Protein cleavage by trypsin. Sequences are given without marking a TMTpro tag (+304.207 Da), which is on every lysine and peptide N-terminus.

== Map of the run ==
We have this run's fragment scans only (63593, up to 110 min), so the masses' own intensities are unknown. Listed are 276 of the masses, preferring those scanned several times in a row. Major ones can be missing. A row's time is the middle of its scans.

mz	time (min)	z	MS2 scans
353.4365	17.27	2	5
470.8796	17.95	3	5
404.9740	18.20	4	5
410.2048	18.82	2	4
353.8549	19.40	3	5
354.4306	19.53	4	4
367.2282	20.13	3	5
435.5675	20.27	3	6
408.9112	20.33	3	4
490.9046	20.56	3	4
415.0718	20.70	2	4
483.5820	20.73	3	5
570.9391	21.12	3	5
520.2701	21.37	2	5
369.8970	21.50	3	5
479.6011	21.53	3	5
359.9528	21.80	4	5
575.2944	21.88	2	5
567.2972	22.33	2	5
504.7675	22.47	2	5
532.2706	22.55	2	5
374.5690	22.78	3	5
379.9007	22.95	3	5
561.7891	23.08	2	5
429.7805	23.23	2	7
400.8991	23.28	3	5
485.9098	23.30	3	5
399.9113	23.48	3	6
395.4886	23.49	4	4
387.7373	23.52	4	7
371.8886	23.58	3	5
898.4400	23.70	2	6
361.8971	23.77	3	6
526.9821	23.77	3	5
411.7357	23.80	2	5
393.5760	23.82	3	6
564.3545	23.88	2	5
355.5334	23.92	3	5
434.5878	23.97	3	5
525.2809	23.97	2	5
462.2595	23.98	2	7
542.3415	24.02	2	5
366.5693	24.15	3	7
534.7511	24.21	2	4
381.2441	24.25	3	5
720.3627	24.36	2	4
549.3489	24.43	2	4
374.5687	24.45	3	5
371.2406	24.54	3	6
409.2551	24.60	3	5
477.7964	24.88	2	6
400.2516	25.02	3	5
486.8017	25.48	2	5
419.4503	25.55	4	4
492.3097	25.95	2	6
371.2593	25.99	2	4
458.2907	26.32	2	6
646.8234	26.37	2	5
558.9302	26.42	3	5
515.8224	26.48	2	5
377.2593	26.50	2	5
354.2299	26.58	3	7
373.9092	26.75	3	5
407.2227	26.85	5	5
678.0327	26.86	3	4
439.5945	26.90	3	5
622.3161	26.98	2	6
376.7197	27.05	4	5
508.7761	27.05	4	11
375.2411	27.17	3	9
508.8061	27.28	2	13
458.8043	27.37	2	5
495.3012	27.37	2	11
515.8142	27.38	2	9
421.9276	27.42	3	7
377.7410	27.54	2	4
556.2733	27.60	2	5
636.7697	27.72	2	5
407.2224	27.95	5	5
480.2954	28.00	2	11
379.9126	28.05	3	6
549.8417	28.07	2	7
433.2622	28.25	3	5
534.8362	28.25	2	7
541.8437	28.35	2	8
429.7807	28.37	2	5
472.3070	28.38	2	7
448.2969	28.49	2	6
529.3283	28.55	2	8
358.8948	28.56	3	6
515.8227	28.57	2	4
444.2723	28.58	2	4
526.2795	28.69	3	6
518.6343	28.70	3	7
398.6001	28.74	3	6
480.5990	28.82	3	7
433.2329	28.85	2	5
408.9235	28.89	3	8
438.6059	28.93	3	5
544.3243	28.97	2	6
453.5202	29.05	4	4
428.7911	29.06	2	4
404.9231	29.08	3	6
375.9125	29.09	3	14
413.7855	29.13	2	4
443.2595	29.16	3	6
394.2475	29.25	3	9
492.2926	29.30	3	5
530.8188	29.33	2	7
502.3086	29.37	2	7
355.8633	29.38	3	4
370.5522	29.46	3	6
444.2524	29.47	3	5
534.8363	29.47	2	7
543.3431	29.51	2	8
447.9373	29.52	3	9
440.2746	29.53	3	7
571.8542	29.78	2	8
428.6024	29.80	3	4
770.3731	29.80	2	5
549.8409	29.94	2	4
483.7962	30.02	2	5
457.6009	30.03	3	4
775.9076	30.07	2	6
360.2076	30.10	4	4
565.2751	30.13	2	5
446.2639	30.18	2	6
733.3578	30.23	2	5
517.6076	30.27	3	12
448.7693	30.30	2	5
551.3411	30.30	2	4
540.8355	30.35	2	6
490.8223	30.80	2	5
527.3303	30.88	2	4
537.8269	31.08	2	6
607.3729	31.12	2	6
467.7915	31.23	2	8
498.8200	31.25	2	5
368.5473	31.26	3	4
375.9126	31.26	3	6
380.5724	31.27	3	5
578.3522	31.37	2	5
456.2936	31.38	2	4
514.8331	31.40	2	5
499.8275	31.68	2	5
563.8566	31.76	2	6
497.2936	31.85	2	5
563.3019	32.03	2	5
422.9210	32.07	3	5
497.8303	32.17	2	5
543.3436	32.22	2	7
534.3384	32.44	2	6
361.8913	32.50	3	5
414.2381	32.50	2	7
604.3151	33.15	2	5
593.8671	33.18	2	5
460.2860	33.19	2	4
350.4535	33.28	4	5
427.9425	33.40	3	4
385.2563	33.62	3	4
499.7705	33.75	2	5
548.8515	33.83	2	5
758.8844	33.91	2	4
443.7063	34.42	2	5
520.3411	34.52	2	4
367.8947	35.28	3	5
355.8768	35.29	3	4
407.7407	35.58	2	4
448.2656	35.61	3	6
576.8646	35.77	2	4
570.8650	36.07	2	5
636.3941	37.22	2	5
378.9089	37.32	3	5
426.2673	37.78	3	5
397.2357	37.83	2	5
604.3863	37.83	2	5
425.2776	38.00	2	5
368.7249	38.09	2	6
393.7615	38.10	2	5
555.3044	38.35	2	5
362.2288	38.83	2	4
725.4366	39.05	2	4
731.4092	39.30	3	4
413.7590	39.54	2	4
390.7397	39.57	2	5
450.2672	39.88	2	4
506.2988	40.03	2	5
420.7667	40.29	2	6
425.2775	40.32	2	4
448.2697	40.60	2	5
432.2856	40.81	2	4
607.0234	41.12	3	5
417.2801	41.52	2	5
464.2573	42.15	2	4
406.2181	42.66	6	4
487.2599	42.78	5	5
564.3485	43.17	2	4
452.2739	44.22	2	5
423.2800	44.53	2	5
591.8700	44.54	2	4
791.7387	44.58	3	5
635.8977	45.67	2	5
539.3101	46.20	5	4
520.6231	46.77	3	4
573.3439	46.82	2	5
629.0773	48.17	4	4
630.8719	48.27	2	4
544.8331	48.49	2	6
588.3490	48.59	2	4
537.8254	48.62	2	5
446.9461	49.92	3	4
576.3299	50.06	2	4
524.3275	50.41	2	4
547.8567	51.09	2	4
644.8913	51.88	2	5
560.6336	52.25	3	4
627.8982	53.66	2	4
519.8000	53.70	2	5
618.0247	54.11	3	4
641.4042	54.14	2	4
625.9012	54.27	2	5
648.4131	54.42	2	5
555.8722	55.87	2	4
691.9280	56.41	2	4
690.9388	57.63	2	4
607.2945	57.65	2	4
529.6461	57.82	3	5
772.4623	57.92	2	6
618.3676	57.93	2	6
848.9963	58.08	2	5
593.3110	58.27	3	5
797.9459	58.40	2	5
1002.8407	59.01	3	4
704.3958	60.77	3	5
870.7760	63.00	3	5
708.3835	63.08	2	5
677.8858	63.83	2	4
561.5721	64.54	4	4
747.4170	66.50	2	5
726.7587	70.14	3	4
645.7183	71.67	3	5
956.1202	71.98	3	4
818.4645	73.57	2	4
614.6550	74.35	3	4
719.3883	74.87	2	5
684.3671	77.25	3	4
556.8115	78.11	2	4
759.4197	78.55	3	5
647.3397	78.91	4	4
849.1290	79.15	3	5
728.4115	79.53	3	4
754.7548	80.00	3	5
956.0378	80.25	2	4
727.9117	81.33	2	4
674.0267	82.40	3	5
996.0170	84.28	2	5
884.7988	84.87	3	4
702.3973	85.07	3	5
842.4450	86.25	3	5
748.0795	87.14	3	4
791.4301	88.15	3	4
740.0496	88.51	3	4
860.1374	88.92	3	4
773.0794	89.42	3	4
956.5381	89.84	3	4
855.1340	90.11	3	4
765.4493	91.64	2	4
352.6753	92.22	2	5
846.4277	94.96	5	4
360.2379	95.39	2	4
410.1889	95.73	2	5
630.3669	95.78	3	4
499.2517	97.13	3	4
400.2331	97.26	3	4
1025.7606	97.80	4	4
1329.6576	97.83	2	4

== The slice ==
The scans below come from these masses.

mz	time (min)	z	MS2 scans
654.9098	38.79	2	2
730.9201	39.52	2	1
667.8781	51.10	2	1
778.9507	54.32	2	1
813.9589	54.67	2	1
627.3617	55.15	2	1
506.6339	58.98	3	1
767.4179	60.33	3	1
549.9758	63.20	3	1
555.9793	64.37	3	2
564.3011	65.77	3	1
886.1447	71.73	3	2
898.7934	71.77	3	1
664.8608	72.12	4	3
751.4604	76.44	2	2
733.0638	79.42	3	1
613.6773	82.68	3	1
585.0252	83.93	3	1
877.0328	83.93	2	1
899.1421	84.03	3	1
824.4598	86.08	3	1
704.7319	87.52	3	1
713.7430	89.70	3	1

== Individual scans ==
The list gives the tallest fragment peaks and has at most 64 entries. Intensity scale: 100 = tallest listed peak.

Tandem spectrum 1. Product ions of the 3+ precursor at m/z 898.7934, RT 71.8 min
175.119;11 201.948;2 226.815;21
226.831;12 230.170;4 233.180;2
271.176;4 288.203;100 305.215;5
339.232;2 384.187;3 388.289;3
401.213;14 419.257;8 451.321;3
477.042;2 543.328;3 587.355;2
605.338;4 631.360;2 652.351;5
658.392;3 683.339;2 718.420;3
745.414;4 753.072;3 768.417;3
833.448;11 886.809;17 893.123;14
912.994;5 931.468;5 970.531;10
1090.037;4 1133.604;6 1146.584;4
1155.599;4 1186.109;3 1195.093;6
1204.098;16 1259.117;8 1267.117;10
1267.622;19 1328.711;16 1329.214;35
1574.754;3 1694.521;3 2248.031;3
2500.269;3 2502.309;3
Top hit: NWIDKEEYPQSAAIDLR with a calcium ion in place of two protons (+37.947 Da) (unlocalised) [high]
Ions assigned: y1 = 175.119 | y2-NH3 = 271.176 | y2 = 288.203 | cleaved tag = 305.215 | int(PQSA) = 384.187 | b1 = 419.257 | y5 = 587.355 | b2 = 605.338 | y6 = 658.392 | b3 = 718.420 | y7 = 745.414 | b4 = 833.448 | prec-NH3^3 = 893.123 | y13^2 = 931.468 | y9 = 970.531 | b13^2 = 1090.037 | y10 = 1133.604 | b14^2 = 1146.584 | b15-H2O^2 = 1195.093 | b15^2 = 1204.098

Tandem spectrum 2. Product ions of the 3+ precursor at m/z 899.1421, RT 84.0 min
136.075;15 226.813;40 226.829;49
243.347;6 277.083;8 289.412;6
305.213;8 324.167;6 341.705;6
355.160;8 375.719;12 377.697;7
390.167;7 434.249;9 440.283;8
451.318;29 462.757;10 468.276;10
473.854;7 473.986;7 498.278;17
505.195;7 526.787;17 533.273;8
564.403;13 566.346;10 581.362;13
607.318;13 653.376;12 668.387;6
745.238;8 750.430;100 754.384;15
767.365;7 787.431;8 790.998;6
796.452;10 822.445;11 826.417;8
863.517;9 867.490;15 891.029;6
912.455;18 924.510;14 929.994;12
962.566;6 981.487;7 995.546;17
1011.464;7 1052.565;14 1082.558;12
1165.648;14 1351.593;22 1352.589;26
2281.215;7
Top hit: YLSQAGAGLM(+15.99)ELDYLPSDK [very high]
Ions assigned: Imm-Y = 136.075 | int(M(+15.99)E) = 277.083 | cleaved tag = 305.213 | y4^2 = 375.719 | int(LM(+15.99)E) = 390.167 | a1 = 440.283 | y1 = 451.318 | b1 = 468.276 | int(M(+15.99)ELD) = 505.195 | y2 = 566.346 | b2 = 581.362 | y3 = 653.376 | b3 = 668.387 | y4 = 750.430 | b4 = 796.452 | y5 = 863.517 | b5 = 867.490 | b6 = 924.510 | b7 = 995.546 | b8 = 1052.565 | b9 = 1165.648

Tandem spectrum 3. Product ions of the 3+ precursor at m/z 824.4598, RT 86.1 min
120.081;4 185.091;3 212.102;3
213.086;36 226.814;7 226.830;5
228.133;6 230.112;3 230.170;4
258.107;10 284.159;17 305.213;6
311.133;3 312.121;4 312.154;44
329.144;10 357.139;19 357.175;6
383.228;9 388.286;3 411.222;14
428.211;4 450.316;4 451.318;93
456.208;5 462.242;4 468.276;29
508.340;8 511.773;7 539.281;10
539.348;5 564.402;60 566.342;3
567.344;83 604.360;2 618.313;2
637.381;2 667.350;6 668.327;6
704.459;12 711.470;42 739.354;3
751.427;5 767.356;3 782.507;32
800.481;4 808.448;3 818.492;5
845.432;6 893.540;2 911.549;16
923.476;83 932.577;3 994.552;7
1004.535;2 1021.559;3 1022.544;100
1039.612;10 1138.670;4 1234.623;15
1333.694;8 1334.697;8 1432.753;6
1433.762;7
Top hit: YVPSGDVPDVVQEAFIK [very high]
Ions assigned: Imm-F = 120.081 | int(PS) = 185.091 | int(PD) = 213.086 | int(VQ) = 228.133 | int(QE-CO) = 230.112 | int(QE) = 258.107 | int(VPS) = 284.159 | cleaved tag = 305.213 | int(QEA-H2O) = 311.133 | int(DVP) = 312.154 | int(QEA) = 329.144 | int(PSGD) = 357.139 | int(VQE) = 357.175 | int(VPDV) = 411.222 | int(VQEA) = 428.211 | y1 = 451.318 | int(PSGDV) = 456.208 | b1 = 468.276 | int(PDVVQ) = 539.281 | a2 = 539.348 | y2 = 564.402 | b2 = 567.344 | int(PDVVQE) = 668.327 | y3 = 711.470 | b4 = 751.427 | y4 = 782.507 | b5 = 808.448 | y5-H2O = 893.540 | y5 = 911.549 | b6 = 923.476 | a7 = 994.552 | b7-H2O = 1004.535 | b7 = 1022.544 | y6 = 1039.612 | y7 = 1138.670 | b9 = 1234.623 | b10 = 1333.694 | b10 13C = 1334.697 | b11 = 1432.753 | b11 13C = 1433.762

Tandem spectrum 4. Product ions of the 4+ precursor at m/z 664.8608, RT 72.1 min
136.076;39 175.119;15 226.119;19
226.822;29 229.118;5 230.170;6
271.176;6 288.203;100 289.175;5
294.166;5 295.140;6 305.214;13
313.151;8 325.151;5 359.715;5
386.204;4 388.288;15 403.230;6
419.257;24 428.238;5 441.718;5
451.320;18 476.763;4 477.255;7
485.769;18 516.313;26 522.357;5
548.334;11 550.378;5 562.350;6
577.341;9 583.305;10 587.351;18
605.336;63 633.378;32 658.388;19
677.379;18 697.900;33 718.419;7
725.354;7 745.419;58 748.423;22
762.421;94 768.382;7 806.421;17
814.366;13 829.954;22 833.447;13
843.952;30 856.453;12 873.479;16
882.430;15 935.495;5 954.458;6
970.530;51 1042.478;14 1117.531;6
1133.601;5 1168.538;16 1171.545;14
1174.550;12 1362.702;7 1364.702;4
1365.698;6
Compared with scan 1, the neutral mass is about 37.94 Da lighter. Recurring here: scan 1's b4, y1, y2, y5, y6, y7, y9 and y10.
Top hit: NWIDKEEYPQSAAIDLR [very high]
Ions assigned: Imm-Y = 136.076 | y1 = 175.119 | int(PQ) = 226.119 | int(ID) = 229.118 | y2-NH3 = 271.176 | y2 = 288.203 | int(PQS-H2O) = 295.140 | cleaved tag = 305.214 | int(PQS) = 313.151 | y3-NH3 = 386.204 | y3 = 403.230 | b1 = 419.257 | y8-H2O^2 = 428.238 | y9-H2O^2 = 476.763 | y9-NH3^2 = 477.255 | y9^2 = 485.769 | y4 = 516.313 | int(DK) = 548.334 | int(KE) = 562.350 | a2 = 577.341 | y5 = 587.351 | b2 = 605.336 | b5^2 = 633.378 | y6 = 658.388 | int(DKE) = 677.379 | b6^2 = 697.900 | b3 = 718.419 | y7 = 745.419 | b7^2 = 762.421 | int(DKEE) = 806.421 | b4 = 833.447 | b8^2 = 843.952 | y8-NH3 = 856.453 | y8 = 873.479 | y9 = 970.530 | y10 = 1133.601
Further peaks fit a co-eluting peptide: YDANNIYLAAQYTQTYNATR, 4+, precursor 665.33. Ions: b2 = 583.305 | y6 = 725.354 | b4 = 768.382 | b5 = 882.430 | y8 = 954.458 | y9 = 1117.531

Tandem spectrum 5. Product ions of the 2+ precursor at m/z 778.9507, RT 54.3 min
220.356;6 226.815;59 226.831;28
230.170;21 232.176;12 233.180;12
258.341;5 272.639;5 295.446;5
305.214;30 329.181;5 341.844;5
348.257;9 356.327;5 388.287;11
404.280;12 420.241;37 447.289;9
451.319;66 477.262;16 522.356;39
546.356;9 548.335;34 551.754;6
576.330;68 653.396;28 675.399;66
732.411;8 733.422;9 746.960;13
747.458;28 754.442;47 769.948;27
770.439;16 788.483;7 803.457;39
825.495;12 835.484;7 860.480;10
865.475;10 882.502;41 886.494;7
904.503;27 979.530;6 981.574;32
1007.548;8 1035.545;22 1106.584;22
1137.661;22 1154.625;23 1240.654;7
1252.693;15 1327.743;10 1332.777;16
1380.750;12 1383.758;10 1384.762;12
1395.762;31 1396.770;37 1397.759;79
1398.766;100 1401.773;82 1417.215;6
Top hit: DGVVQTMAK [very high]
Ions assigned: cleaved tag = 305.214 | int(VQT) = 329.181 | b1 = 420.241 | y1 = 451.319 | b2 = 477.262 | y2 = 522.356 | a3 = 548.335 | b3 = 576.330 | y3 = 653.396 | b4 = 675.399 | y4 = 754.442 | prec-H2O^2 = 769.948 | prec-NH3^2 = 770.439 | b5 = 803.457 | y5-NH3 = 865.475 | y5 = 882.502 | b6-H2O = 886.494 | b6 = 904.503 | y6 = 981.574 | a7 = 1007.548 | b7 = 1035.545 | b8 = 1106.584 | y8 = 1137.661

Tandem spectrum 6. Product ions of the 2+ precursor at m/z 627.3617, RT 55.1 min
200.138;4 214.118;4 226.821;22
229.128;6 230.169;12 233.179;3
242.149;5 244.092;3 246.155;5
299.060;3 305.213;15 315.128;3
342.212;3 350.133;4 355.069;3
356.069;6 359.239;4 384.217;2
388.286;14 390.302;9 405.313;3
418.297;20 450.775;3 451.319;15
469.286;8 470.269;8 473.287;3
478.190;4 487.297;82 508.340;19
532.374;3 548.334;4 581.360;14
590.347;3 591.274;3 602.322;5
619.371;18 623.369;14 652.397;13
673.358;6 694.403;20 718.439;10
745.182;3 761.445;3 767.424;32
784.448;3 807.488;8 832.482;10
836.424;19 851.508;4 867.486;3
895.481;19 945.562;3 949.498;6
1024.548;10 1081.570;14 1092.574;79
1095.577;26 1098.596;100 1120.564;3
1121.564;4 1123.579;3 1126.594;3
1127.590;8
Top hit: IYADQLAR [very high]
Ions assigned: y2-NH3 = 229.128 | y2 = 246.155 | cleaved tag = 305.213 | int(ADQ) = 315.128 | y3-NH3 = 342.212 | int(YAD) = 350.133 | y3 = 359.239 | a1 = 390.302 | b1 = 418.297 | y4-H2O = 469.286 | y4-NH3 = 470.269 | int(YADQ) = 478.190 | y4 = 487.297 | b2 = 581.360 | y5 = 602.322 | b3 = 652.397 | y6 = 673.358 | b4 = 767.424 | y7 = 836.424 | a5 = 867.486 | b5 = 895.481

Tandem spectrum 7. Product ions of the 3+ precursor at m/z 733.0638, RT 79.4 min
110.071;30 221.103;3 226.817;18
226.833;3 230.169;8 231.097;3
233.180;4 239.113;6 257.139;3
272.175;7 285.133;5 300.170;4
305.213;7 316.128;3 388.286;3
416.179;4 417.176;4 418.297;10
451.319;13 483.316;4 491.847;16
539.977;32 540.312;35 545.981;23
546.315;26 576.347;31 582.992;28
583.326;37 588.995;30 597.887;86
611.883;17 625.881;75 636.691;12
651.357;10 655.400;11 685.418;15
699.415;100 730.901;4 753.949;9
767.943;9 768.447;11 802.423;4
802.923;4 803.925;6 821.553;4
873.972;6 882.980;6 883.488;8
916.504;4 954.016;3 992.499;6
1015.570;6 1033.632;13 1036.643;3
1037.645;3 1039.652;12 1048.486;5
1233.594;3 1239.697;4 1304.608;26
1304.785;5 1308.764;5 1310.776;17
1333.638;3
Top hit: IDKEGVFHTEWLD [high]
Ions assigned: Imm-H = 110.071 | cleaved tag = 305.213 | int(TEW) = 417.176 | b1 = 418.297 | b3^2 = 483.316 | b5^2 = 576.347 | b6^2 = 625.881 | b7^2 = 699.415 | b8^2 = 767.943 | b8^2 13C = 768.447 | b10^2 = 882.980 | b10^2 13C = 883.488

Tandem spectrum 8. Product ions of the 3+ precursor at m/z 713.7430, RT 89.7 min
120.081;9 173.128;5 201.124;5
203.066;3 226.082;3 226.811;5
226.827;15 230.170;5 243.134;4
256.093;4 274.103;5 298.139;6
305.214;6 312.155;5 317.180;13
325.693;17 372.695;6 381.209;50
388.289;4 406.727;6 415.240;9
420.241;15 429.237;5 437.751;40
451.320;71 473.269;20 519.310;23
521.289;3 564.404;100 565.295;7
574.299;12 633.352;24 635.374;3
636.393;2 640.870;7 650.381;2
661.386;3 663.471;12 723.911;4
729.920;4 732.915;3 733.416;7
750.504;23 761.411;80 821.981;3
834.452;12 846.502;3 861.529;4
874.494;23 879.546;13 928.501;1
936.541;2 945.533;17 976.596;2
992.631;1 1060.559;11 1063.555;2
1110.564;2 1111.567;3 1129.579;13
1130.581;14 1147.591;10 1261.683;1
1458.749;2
Top hit: DVNQLADSLESVLK [very high]
Ions assigned: int(SL-CO) = 173.128 | int(SL) = 201.124 | int(DS) = 203.066 | int(LE) = 243.134 | int(ADS-H2O) = 256.093 | int(ADS) = 274.103 | cleaved tag = 305.214 | b1 = 420.241 | int(LESV) = 429.237 | y1 = 451.320 | b2 = 519.310 | y2 = 564.404 | b3 = 633.352 | y3 = 663.471 | a4 = 733.416 | y4 = 750.504 | b4 = 761.411 | a5 = 846.502 | y5-H2O = 861.529 | b5 = 874.494 | y5 = 879.546 | b6-NH3 = 928.501 | b6 = 945.533 | y6 = 992.631 | b7 = 1060.559 | b8-H2O = 1129.579 | b8-H2O 13C = 1130.581 | b8 = 1147.591 | b11-H2O = 1458.749

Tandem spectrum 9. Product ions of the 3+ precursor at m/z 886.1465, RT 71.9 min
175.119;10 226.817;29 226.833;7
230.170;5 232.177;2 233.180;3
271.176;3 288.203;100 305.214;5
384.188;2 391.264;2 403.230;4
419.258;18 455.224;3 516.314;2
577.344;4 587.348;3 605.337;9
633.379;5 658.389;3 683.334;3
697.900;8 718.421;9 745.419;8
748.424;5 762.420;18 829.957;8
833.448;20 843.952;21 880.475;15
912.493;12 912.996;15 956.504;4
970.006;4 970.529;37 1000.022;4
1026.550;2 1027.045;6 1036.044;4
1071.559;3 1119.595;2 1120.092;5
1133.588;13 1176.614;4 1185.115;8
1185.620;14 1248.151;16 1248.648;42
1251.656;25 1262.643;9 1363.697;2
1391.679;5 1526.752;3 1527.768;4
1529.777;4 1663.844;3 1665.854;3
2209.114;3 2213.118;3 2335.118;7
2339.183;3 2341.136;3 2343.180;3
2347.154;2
Same neutral mass as scan 4, at another charge and at about the same time. Shared peaks include that scan's y2, y3, y4, y5, y6, y7, y9 and y10.
Top hit: NWIDKEEYPQSAAIDLR [very high]
Ions assigned: y1 = 175.119 | y2-NH3 = 271.176 | y2 = 288.203 | cleaved tag = 305.214 | int(PQSA) = 384.188 | a1 = 391.264 | y3 = 403.230 | b1 = 419.258 | int(PQSAA) = 455.224 | y4 = 516.314 | a2 = 577.344 | y5 = 587.348 | b2 = 605.337 | b5^2 = 633.379 | y6 = 658.389 | b6^2 = 697.900 | b3 = 718.421 | y7 = 745.419 | b7^2 = 762.420 | b4 = 833.448 | b8^2 = 843.952 | prec-NH3^3 = 880.475 | y13^2 = 912.493 | y13^2 13C = 912.996 | b10^2 = 956.504 | y14^2 = 970.006 | y9 = 970.529 | b11^2 = 1000.022 | y15^2 = 1026.550 | y16^2 = 1119.595 | y16^2 13C = 1120.092 | y10 = 1133.588 | b15-NH3^2 = 1176.614 | b15^2 = 1185.115 | b15^2 13C = 1185.620 | y11 = 1262.643 | y12 = 1391.679

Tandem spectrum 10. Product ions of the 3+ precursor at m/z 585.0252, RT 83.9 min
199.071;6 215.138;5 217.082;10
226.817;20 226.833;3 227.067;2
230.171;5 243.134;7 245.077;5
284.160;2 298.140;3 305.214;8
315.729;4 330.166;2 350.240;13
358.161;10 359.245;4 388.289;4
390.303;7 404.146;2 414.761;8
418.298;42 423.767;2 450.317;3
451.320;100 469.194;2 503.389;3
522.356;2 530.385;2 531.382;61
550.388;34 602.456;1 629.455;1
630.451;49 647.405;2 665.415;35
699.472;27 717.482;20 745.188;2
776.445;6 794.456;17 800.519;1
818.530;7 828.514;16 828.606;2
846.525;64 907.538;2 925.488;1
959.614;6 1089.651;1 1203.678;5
Top hit: IIVSELEDVK [very high]
Ions assigned: int(SE-H2O) = 199.071 | int(EL-CO) = 215.138 | int(SE) = 217.082 | int(ED-H2O) = 227.067 | int(EL) = 243.134 | int(ED) = 245.077 | cleaved tag = 305.214 | int(SEL) = 330.166 | int(LED) = 358.161 | a1 = 390.303 | b1 = 418.298 | y1 = 451.320 | a2 = 503.389 | b2 = 531.382 | y2 = 550.388 | a3 = 602.456 | b3 = 630.451 | y3-H2O = 647.405 | y3 = 665.415 | b4-H2O = 699.472 | b4 = 717.482 | y4-H2O = 776.445 | y4 = 794.456 | a5 = 818.530 | b5-H2O = 828.514 | b5 = 846.525 | y5 = 907.538 | b6 = 959.614 | b8 = 1203.678

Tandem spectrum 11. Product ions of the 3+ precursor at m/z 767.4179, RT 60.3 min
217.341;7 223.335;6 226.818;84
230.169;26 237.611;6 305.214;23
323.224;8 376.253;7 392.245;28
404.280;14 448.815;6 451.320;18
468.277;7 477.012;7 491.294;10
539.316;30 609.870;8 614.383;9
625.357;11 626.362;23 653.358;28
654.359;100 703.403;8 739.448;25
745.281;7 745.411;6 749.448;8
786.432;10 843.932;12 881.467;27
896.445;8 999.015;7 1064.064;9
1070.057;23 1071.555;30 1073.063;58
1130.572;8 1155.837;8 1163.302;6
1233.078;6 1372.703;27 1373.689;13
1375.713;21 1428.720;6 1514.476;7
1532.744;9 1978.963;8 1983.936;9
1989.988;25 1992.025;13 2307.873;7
Top hit: SFPMEGEKGDYK [very high]
Ions assigned: cleaved tag = 305.214 | b1 = 392.245 | y1 = 451.320 | b2 = 539.316 | y5^2 = 609.870 | y2 = 614.383 | y4 = 786.432 | b10^2 = 843.932 | y10^2 = 881.467 | b5 = 896.445

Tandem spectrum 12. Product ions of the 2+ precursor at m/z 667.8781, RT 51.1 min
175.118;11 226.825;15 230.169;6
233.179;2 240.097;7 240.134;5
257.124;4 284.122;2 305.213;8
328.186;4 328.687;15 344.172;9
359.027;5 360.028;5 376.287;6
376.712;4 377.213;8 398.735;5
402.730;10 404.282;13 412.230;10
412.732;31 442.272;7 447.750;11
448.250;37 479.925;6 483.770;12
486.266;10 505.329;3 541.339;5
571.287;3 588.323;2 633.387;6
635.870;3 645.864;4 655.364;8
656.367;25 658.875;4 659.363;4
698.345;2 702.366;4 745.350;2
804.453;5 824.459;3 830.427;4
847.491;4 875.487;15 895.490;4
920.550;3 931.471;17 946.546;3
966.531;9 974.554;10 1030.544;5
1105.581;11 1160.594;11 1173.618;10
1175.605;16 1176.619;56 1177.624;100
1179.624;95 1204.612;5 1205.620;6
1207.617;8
Top hit: VTQNGAVWR [very high]
Ions assigned: y1 = 175.118 | cleaved tag = 305.213 | y2-NH3 = 344.172 | a1 = 376.287 | b1 = 404.282 | b2 = 505.329 | y5 = 588.323 | b3 = 633.387 | prec-H2O^2 = 658.875 | prec-NH3^2 = 659.363 | y6 = 702.366 | b5 = 804.453 | y7 = 830.427 | a6 = 847.491 | b6 = 875.487 | y8 = 931.471 | b7 = 974.554

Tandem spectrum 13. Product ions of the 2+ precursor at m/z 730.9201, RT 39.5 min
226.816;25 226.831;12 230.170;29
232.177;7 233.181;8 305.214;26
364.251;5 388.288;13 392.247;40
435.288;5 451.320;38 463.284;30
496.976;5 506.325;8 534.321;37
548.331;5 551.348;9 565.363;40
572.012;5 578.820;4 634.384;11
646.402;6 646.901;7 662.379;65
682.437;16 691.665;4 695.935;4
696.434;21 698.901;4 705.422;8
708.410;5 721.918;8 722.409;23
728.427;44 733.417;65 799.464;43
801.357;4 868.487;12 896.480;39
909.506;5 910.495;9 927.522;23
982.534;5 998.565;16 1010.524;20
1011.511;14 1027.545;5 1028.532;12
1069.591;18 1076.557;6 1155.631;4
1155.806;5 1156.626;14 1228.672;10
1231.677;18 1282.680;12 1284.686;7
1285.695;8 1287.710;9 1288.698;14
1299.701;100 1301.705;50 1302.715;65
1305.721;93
Top hit: SAAQAYNK [very high]
Ions assigned: cleaved tag = 305.214 | a1 = 364.251 | b1 = 392.247 | a2 = 435.288 | y1 = 451.320 | b2 = 463.284 | a3 = 506.325 | b3 = 534.321 | y2-NH3 = 548.331 | y2 = 565.363 | a4 = 634.384 | b4 = 662.379 | a5 = 705.422 | prec-H2O^2 = 721.918 | prec-NH3^2 = 722.409 | y3 = 728.427 | b5 = 733.417 | y4 = 799.464 | a6 = 868.487 | b6 = 896.480 | y5-NH3 = 910.495 | y5 = 927.522 | a7 = 982.534 | y6 = 998.565 | b7 = 1010.524 | y7 = 1069.591

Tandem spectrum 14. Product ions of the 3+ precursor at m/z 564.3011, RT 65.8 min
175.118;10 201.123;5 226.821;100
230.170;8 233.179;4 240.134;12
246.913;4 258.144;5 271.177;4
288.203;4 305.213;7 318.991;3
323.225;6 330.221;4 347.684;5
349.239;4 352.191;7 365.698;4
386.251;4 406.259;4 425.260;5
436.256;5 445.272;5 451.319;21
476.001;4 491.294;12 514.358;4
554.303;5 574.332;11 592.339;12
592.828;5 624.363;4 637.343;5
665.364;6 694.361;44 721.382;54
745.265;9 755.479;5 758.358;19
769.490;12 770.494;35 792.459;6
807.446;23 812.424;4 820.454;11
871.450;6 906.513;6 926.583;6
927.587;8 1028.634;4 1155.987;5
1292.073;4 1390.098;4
Top hit: WTEVIGM(+15.99)EHIR [very high]
Ions assigned: y1 = 175.118 | y2-NH3 = 271.177 | y2 = 288.203 | cleaved tag = 305.213 | y3 = 425.260 | b1 = 491.294 | y4 = 554.303 | b2-H2O = 574.332 | b2 = 592.339 | y5-CH4SO = 637.343 | y6-CH4SO = 694.361 | b3 = 721.382 | y6 = 758.358 | a4 = 792.459 | y7-CH4SO = 807.446 | b4 = 820.454 | y7 = 871.450 | y8-CH4SO = 906.513

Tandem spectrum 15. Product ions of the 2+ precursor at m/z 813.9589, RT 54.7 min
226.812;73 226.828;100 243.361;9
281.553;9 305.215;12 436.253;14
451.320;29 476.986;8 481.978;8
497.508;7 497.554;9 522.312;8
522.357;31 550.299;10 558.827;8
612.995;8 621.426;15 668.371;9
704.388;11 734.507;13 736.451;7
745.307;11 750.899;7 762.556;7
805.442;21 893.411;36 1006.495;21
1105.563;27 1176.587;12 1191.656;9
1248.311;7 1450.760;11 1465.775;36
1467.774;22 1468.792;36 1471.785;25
Top hit: MNNNDLVAK [very high]
Ions assigned: cleaved tag = 305.215 | b1 = 436.253 | y1 = 451.320 | y2 = 522.357 | b2 = 550.299 | y3 = 621.426 | y4 = 734.507 | prec-NH3^2 = 805.442 | b5 = 893.411 | b6 = 1006.495 | b7 = 1105.563 | y8 = 1191.656

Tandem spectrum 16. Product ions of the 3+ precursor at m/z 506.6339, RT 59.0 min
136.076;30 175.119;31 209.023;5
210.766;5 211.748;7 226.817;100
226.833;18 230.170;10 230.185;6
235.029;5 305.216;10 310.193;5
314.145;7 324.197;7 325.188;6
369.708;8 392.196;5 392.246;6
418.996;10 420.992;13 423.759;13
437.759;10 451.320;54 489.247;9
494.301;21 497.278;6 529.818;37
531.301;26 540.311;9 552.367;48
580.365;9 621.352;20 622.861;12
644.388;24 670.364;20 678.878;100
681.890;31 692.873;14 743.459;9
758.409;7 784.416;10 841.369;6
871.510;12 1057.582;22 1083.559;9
Top hit: RGEQVIAWVR [very high]
Ions assigned: y1 = 175.119 | cleaved tag = 305.216 | b3^2 = 324.197 | b5^2 = 437.759 | b6^2 = 494.301 | b7^2 = 529.818 | y4 = 531.301 | b8^2 = 622.861 | y5 = 644.388 | y6 = 743.459 | b4-NH3 = 758.409 | y7 = 871.510 | y9 = 1057.582

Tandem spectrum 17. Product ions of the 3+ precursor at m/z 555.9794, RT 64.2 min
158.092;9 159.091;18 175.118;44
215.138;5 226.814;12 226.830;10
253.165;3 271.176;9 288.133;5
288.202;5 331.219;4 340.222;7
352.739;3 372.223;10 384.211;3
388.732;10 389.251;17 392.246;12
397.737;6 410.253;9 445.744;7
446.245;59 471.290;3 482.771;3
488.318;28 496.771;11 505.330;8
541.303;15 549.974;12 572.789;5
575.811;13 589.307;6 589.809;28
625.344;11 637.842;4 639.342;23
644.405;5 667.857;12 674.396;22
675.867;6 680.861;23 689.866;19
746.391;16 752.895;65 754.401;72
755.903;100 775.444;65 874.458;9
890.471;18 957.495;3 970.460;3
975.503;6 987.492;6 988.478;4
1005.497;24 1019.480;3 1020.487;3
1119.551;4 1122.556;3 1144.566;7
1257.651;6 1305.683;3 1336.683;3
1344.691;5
Top hit: SLRDDTWVTLR [very high]
Ions assigned: y1-NH3 = 158.092 | Imm-W = 159.091 | y1 = 175.118 | int(TL) = 215.138 | y2-NH3 = 271.176 | int(TW) = 288.133 | y2 = 288.202 | b3^2 = 331.219 | y3-NH3 = 372.223 | b4^2 = 388.732 | y3 = 389.251 | b1 = 392.246 | b5^2 = 446.245 | y4-NH3 = 471.290 | y4 = 488.318 | b6^2 = 496.771 | b2 = 505.330 | prec-H2O^3 = 549.974 | y9-NH3^2 = 572.789 | b7^2 = 589.809 | y10^2 = 637.842 | b8^2 = 639.342 | b3-NH3 = 644.405 | y5 = 674.396 | b9-H2O^2 = 680.861 | b9^2 = 689.866 | y6 = 775.444 | b5-NH3 = 874.458 | y7 = 890.471 | b6-NH3 = 975.503 | y8-H2O = 987.492 | y8-NH3 = 988.478 | y8 = 1005.497 | y9-NH3 = 1144.566 | y10-NH3 = 1257.651

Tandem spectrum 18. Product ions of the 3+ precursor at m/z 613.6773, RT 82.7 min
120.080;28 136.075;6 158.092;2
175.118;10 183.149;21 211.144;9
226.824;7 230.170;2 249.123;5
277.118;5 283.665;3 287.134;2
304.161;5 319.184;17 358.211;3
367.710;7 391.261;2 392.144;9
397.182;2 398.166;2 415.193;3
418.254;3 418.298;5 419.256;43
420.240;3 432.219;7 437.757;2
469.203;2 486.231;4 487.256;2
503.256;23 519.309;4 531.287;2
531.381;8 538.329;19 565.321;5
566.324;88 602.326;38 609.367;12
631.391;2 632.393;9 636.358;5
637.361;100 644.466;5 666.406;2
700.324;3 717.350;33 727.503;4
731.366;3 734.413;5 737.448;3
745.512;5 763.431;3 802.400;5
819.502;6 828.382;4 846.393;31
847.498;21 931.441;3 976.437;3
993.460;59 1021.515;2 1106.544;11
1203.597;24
Top hit: LILTYEAEAENIR [high]
Ions assigned: Imm-Y = 136.075 | y1-NH3 = 158.092 | y1 = 175.118 | b1 = 418.298 | y4 = 531.287 | b2 = 531.381 | y5 = 602.326 | b3 = 644.466 | b4-H2O = 727.503 | y6 = 731.366 | b4 = 745.512 | y7 = 802.400 | y8 = 931.441
Further peaks fit a co-eluting peptide: NFAPIFEDVAQER, 3+, precursor 613.99. Ions: y2 = 304.161 | y3 = 432.219 | y4 = 503.256 | b2 = 566.324 | b3 = 637.361 | y6 = 717.350 | b4 = 734.413 | y7 = 846.393 | b5 = 847.498 | y8 = 993.460 | y9 = 1106.544 | y10 = 1203.597

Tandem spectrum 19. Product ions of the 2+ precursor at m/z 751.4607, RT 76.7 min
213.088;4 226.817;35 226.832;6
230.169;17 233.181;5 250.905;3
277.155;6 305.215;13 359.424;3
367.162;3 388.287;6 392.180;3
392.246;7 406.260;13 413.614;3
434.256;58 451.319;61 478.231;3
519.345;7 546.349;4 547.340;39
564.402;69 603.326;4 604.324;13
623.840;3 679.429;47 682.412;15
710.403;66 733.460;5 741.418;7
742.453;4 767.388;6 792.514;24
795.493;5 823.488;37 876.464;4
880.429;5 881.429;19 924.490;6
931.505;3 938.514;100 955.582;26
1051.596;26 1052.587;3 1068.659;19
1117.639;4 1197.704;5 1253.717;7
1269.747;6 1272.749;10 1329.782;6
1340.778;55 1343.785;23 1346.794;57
Top hit: ELYIDIK [very high]
Ions assigned: int(LY) = 277.155 | cleaved tag = 305.215 | int(YID) = 392.180 | a1 = 406.260 | b1 = 434.256 | y1 = 451.319 | a2 = 519.345 | b2 = 547.340 | y2 = 564.402 | y3 = 679.429 | a3 = 682.412 | b3 = 710.403 | prec-H2O^2 = 742.453 | y4 = 792.514 | a4 = 795.493 | b4 = 823.488 | b5 = 938.514 | y5 = 955.582 | b6 = 1051.596 | y6 = 1068.659

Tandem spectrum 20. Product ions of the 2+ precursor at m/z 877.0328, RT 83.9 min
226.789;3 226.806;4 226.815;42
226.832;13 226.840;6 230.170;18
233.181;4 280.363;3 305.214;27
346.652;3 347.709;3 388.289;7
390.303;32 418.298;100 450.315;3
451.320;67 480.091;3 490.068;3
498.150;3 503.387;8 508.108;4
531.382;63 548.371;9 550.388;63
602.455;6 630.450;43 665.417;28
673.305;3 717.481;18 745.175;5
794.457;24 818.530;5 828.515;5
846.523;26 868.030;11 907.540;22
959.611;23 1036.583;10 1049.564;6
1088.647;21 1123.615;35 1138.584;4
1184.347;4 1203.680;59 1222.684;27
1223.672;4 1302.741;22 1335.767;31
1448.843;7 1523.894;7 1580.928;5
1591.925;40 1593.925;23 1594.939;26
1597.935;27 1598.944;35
The same neutral mass as scan 10, at another charge and at about the same time. Shared peaks include scan 10's b5, b6, b8, y1, y2, y3, y4 and y5.
Top hit: IIVSELEDVK [very high]
Ions assigned: cleaved tag = 305.214 | a1 = 390.303 | b1 = 418.298 | y1 = 451.320 | a2 = 503.387 | b2 = 531.382 | y2 = 550.388 | a3 = 602.455 | b3 = 630.450 | y3 = 665.417 | b4 = 717.481 | y4 = 794.457 | a5 = 818.530 | b5-H2O = 828.515 | b5 = 846.523 | prec-H2O^2 = 868.030 | y5 = 907.540 | b6 = 959.611 | y6 = 1036.583 | b7 = 1088.647 | y7 = 1123.615 | b8 = 1203.680 | y8 = 1222.684 | b9 = 1302.741 | y9 = 1335.767

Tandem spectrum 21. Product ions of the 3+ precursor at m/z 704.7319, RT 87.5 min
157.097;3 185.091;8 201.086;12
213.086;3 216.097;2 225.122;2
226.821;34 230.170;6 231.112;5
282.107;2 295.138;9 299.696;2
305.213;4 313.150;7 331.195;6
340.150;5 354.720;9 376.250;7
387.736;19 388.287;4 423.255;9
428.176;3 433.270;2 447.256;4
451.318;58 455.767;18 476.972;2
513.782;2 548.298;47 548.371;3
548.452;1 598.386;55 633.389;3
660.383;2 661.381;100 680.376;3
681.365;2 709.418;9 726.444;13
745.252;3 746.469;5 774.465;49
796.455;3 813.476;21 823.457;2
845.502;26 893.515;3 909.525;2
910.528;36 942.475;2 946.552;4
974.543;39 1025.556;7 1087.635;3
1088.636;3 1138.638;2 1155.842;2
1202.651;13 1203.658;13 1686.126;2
Top hit: AGDLLAEIDPSQFK [very high]
Ions assigned: int(PS-CO) = 157.097 | int(PS) = 185.091 | int(AE) = 201.086 | int(DP) = 213.086 | int(SQ) = 216.097 | int(PSQ-H2O) = 295.138 | y2^2 = 299.696 | cleaved tag = 305.213 | int(PSQ) = 313.150 | b1 = 376.250 | int(DPSQ) = 428.176 | b2 = 433.270 | y5-NH3^2 = 447.256 | y1 = 451.318 | y5^2 = 455.767 | b3 = 548.298 | y2 = 598.386 | a4 = 633.389 | b4 = 661.381 | y3-NH3 = 709.418 | y3 = 726.444 | a5 = 746.469 | b5 = 774.465 | y4-NH3 = 796.455 | y4 = 813.476 | b6 = 845.502 | y5 = 910.528 | a7 = 946.552 | b7 = 974.543 | y6 = 1025.556 | b8 = 1087.635 | b8 13C = 1088.636 | y7 = 1138.638 | b9 = 1202.651 | b9 13C = 1203.658

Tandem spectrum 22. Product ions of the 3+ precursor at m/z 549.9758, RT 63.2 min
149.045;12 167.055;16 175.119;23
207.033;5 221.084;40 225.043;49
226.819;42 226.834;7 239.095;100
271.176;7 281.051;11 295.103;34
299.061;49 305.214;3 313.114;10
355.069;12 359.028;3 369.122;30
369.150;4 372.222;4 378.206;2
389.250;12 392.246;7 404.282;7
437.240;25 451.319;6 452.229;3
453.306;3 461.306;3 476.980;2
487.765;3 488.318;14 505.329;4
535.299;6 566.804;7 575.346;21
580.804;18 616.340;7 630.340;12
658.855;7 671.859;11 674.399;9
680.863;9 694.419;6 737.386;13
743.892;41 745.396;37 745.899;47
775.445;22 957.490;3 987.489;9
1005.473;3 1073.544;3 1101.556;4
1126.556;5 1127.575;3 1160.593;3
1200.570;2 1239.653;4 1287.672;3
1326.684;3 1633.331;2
Top hit: SLRD(-18.01)DTWVTLR [low]; or SLRDD(-18.01)TWVTLR [low]
Ions assigned, taking the likeliest candidate: y1 = 175.119 | y2-NH3 = 271.176 | cleaved tag = 305.214 | int(RD(-18.01)D) = 369.150 | y3-NH3 = 372.222 | y3 = 389.250 | b1 = 392.246 | b5^2 = 437.240 | b6^2 = 487.765 | y4 = 488.318 | b2 = 505.329 | b7^2 = 580.804 | b8^2 = 630.340 | b9-H2O^2 = 671.859 | y5 = 674.399 | b9^2 = 680.863 | y6 = 775.445 | b6-NH3 = 957.490 | y8 = 987.489 | y9-NH3 = 1126.556 | b7 = 1160.593 | y10-NH3 = 1239.653

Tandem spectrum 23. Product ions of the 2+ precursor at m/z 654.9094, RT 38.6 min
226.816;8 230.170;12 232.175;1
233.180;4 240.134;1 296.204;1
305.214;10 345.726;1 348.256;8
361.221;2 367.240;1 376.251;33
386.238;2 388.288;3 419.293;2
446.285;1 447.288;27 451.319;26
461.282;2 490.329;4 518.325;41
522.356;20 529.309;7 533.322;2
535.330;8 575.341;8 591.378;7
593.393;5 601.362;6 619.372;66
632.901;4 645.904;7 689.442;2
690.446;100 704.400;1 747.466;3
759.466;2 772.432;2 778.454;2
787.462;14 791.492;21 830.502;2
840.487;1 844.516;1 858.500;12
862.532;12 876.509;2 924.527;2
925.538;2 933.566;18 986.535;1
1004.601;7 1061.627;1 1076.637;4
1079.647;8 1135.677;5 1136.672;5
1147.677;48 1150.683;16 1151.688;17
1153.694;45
Top hit: AAATPAAK [very high]
Ions assigned: int(PAA) = 240.134 | cleaved tag = 305.214 | y4^2 = 345.726 | a1 = 348.256 | b1 = 376.251 | a2 = 419.293 | b2 = 447.288 | y1 = 451.319 | a3 = 490.329 | b3 = 518.325 | y2 = 522.356 | a4 = 591.378 | y3 = 593.393 | b4-H2O = 601.362 | b4 = 619.372 | prec-H2O^2 = 645.904 | y4 = 690.446 | a6 = 759.466 | b6 = 787.462 | y5 = 791.492 | a7 = 830.502 | b7-H2O = 840.487 | y6-H2O = 844.516 | b7 = 858.500 | y6 = 862.532 | y7 = 933.566

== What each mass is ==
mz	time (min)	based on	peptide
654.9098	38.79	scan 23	AAATPAAK
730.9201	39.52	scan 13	SAAQAYNK
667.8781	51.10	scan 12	VTQNGAVWR
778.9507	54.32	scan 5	DGVVQTMAK
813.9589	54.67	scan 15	MNNNDLVAK
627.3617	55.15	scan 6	IYADQLAR
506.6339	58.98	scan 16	RGEQVIAWVR
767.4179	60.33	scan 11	SFPMEGEKGDYK
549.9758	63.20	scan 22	SLRD(-18.01)DTWVTLR (site uncertain)
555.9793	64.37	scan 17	SLRDDTWVTLR
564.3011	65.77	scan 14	WTEVIGM(+15.99)EHIR
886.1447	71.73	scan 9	NWIDKEEYPQSAAIDLR
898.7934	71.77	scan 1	NWIDKEEYPQSAAIDLR plus a calcium ion in place of two protons (+37.947 Da), site not determined
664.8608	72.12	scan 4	NWIDKEEYPQSAAIDLR
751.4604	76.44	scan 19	ELYIDIK
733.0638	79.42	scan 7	IDKEGVFHTEWLD
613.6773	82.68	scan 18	LILTYEAEAENIR
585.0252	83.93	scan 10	IIVSELEDVK
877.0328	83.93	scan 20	IIVSELEDVK
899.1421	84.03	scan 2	YLSQAGAGLM(+15.99)ELDYLPSDK
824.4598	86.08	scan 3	YVPSGDVPDVVQEAFIK
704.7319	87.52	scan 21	AGDLLAEIDPSQFK
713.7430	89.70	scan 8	DVNQLADSLESVLK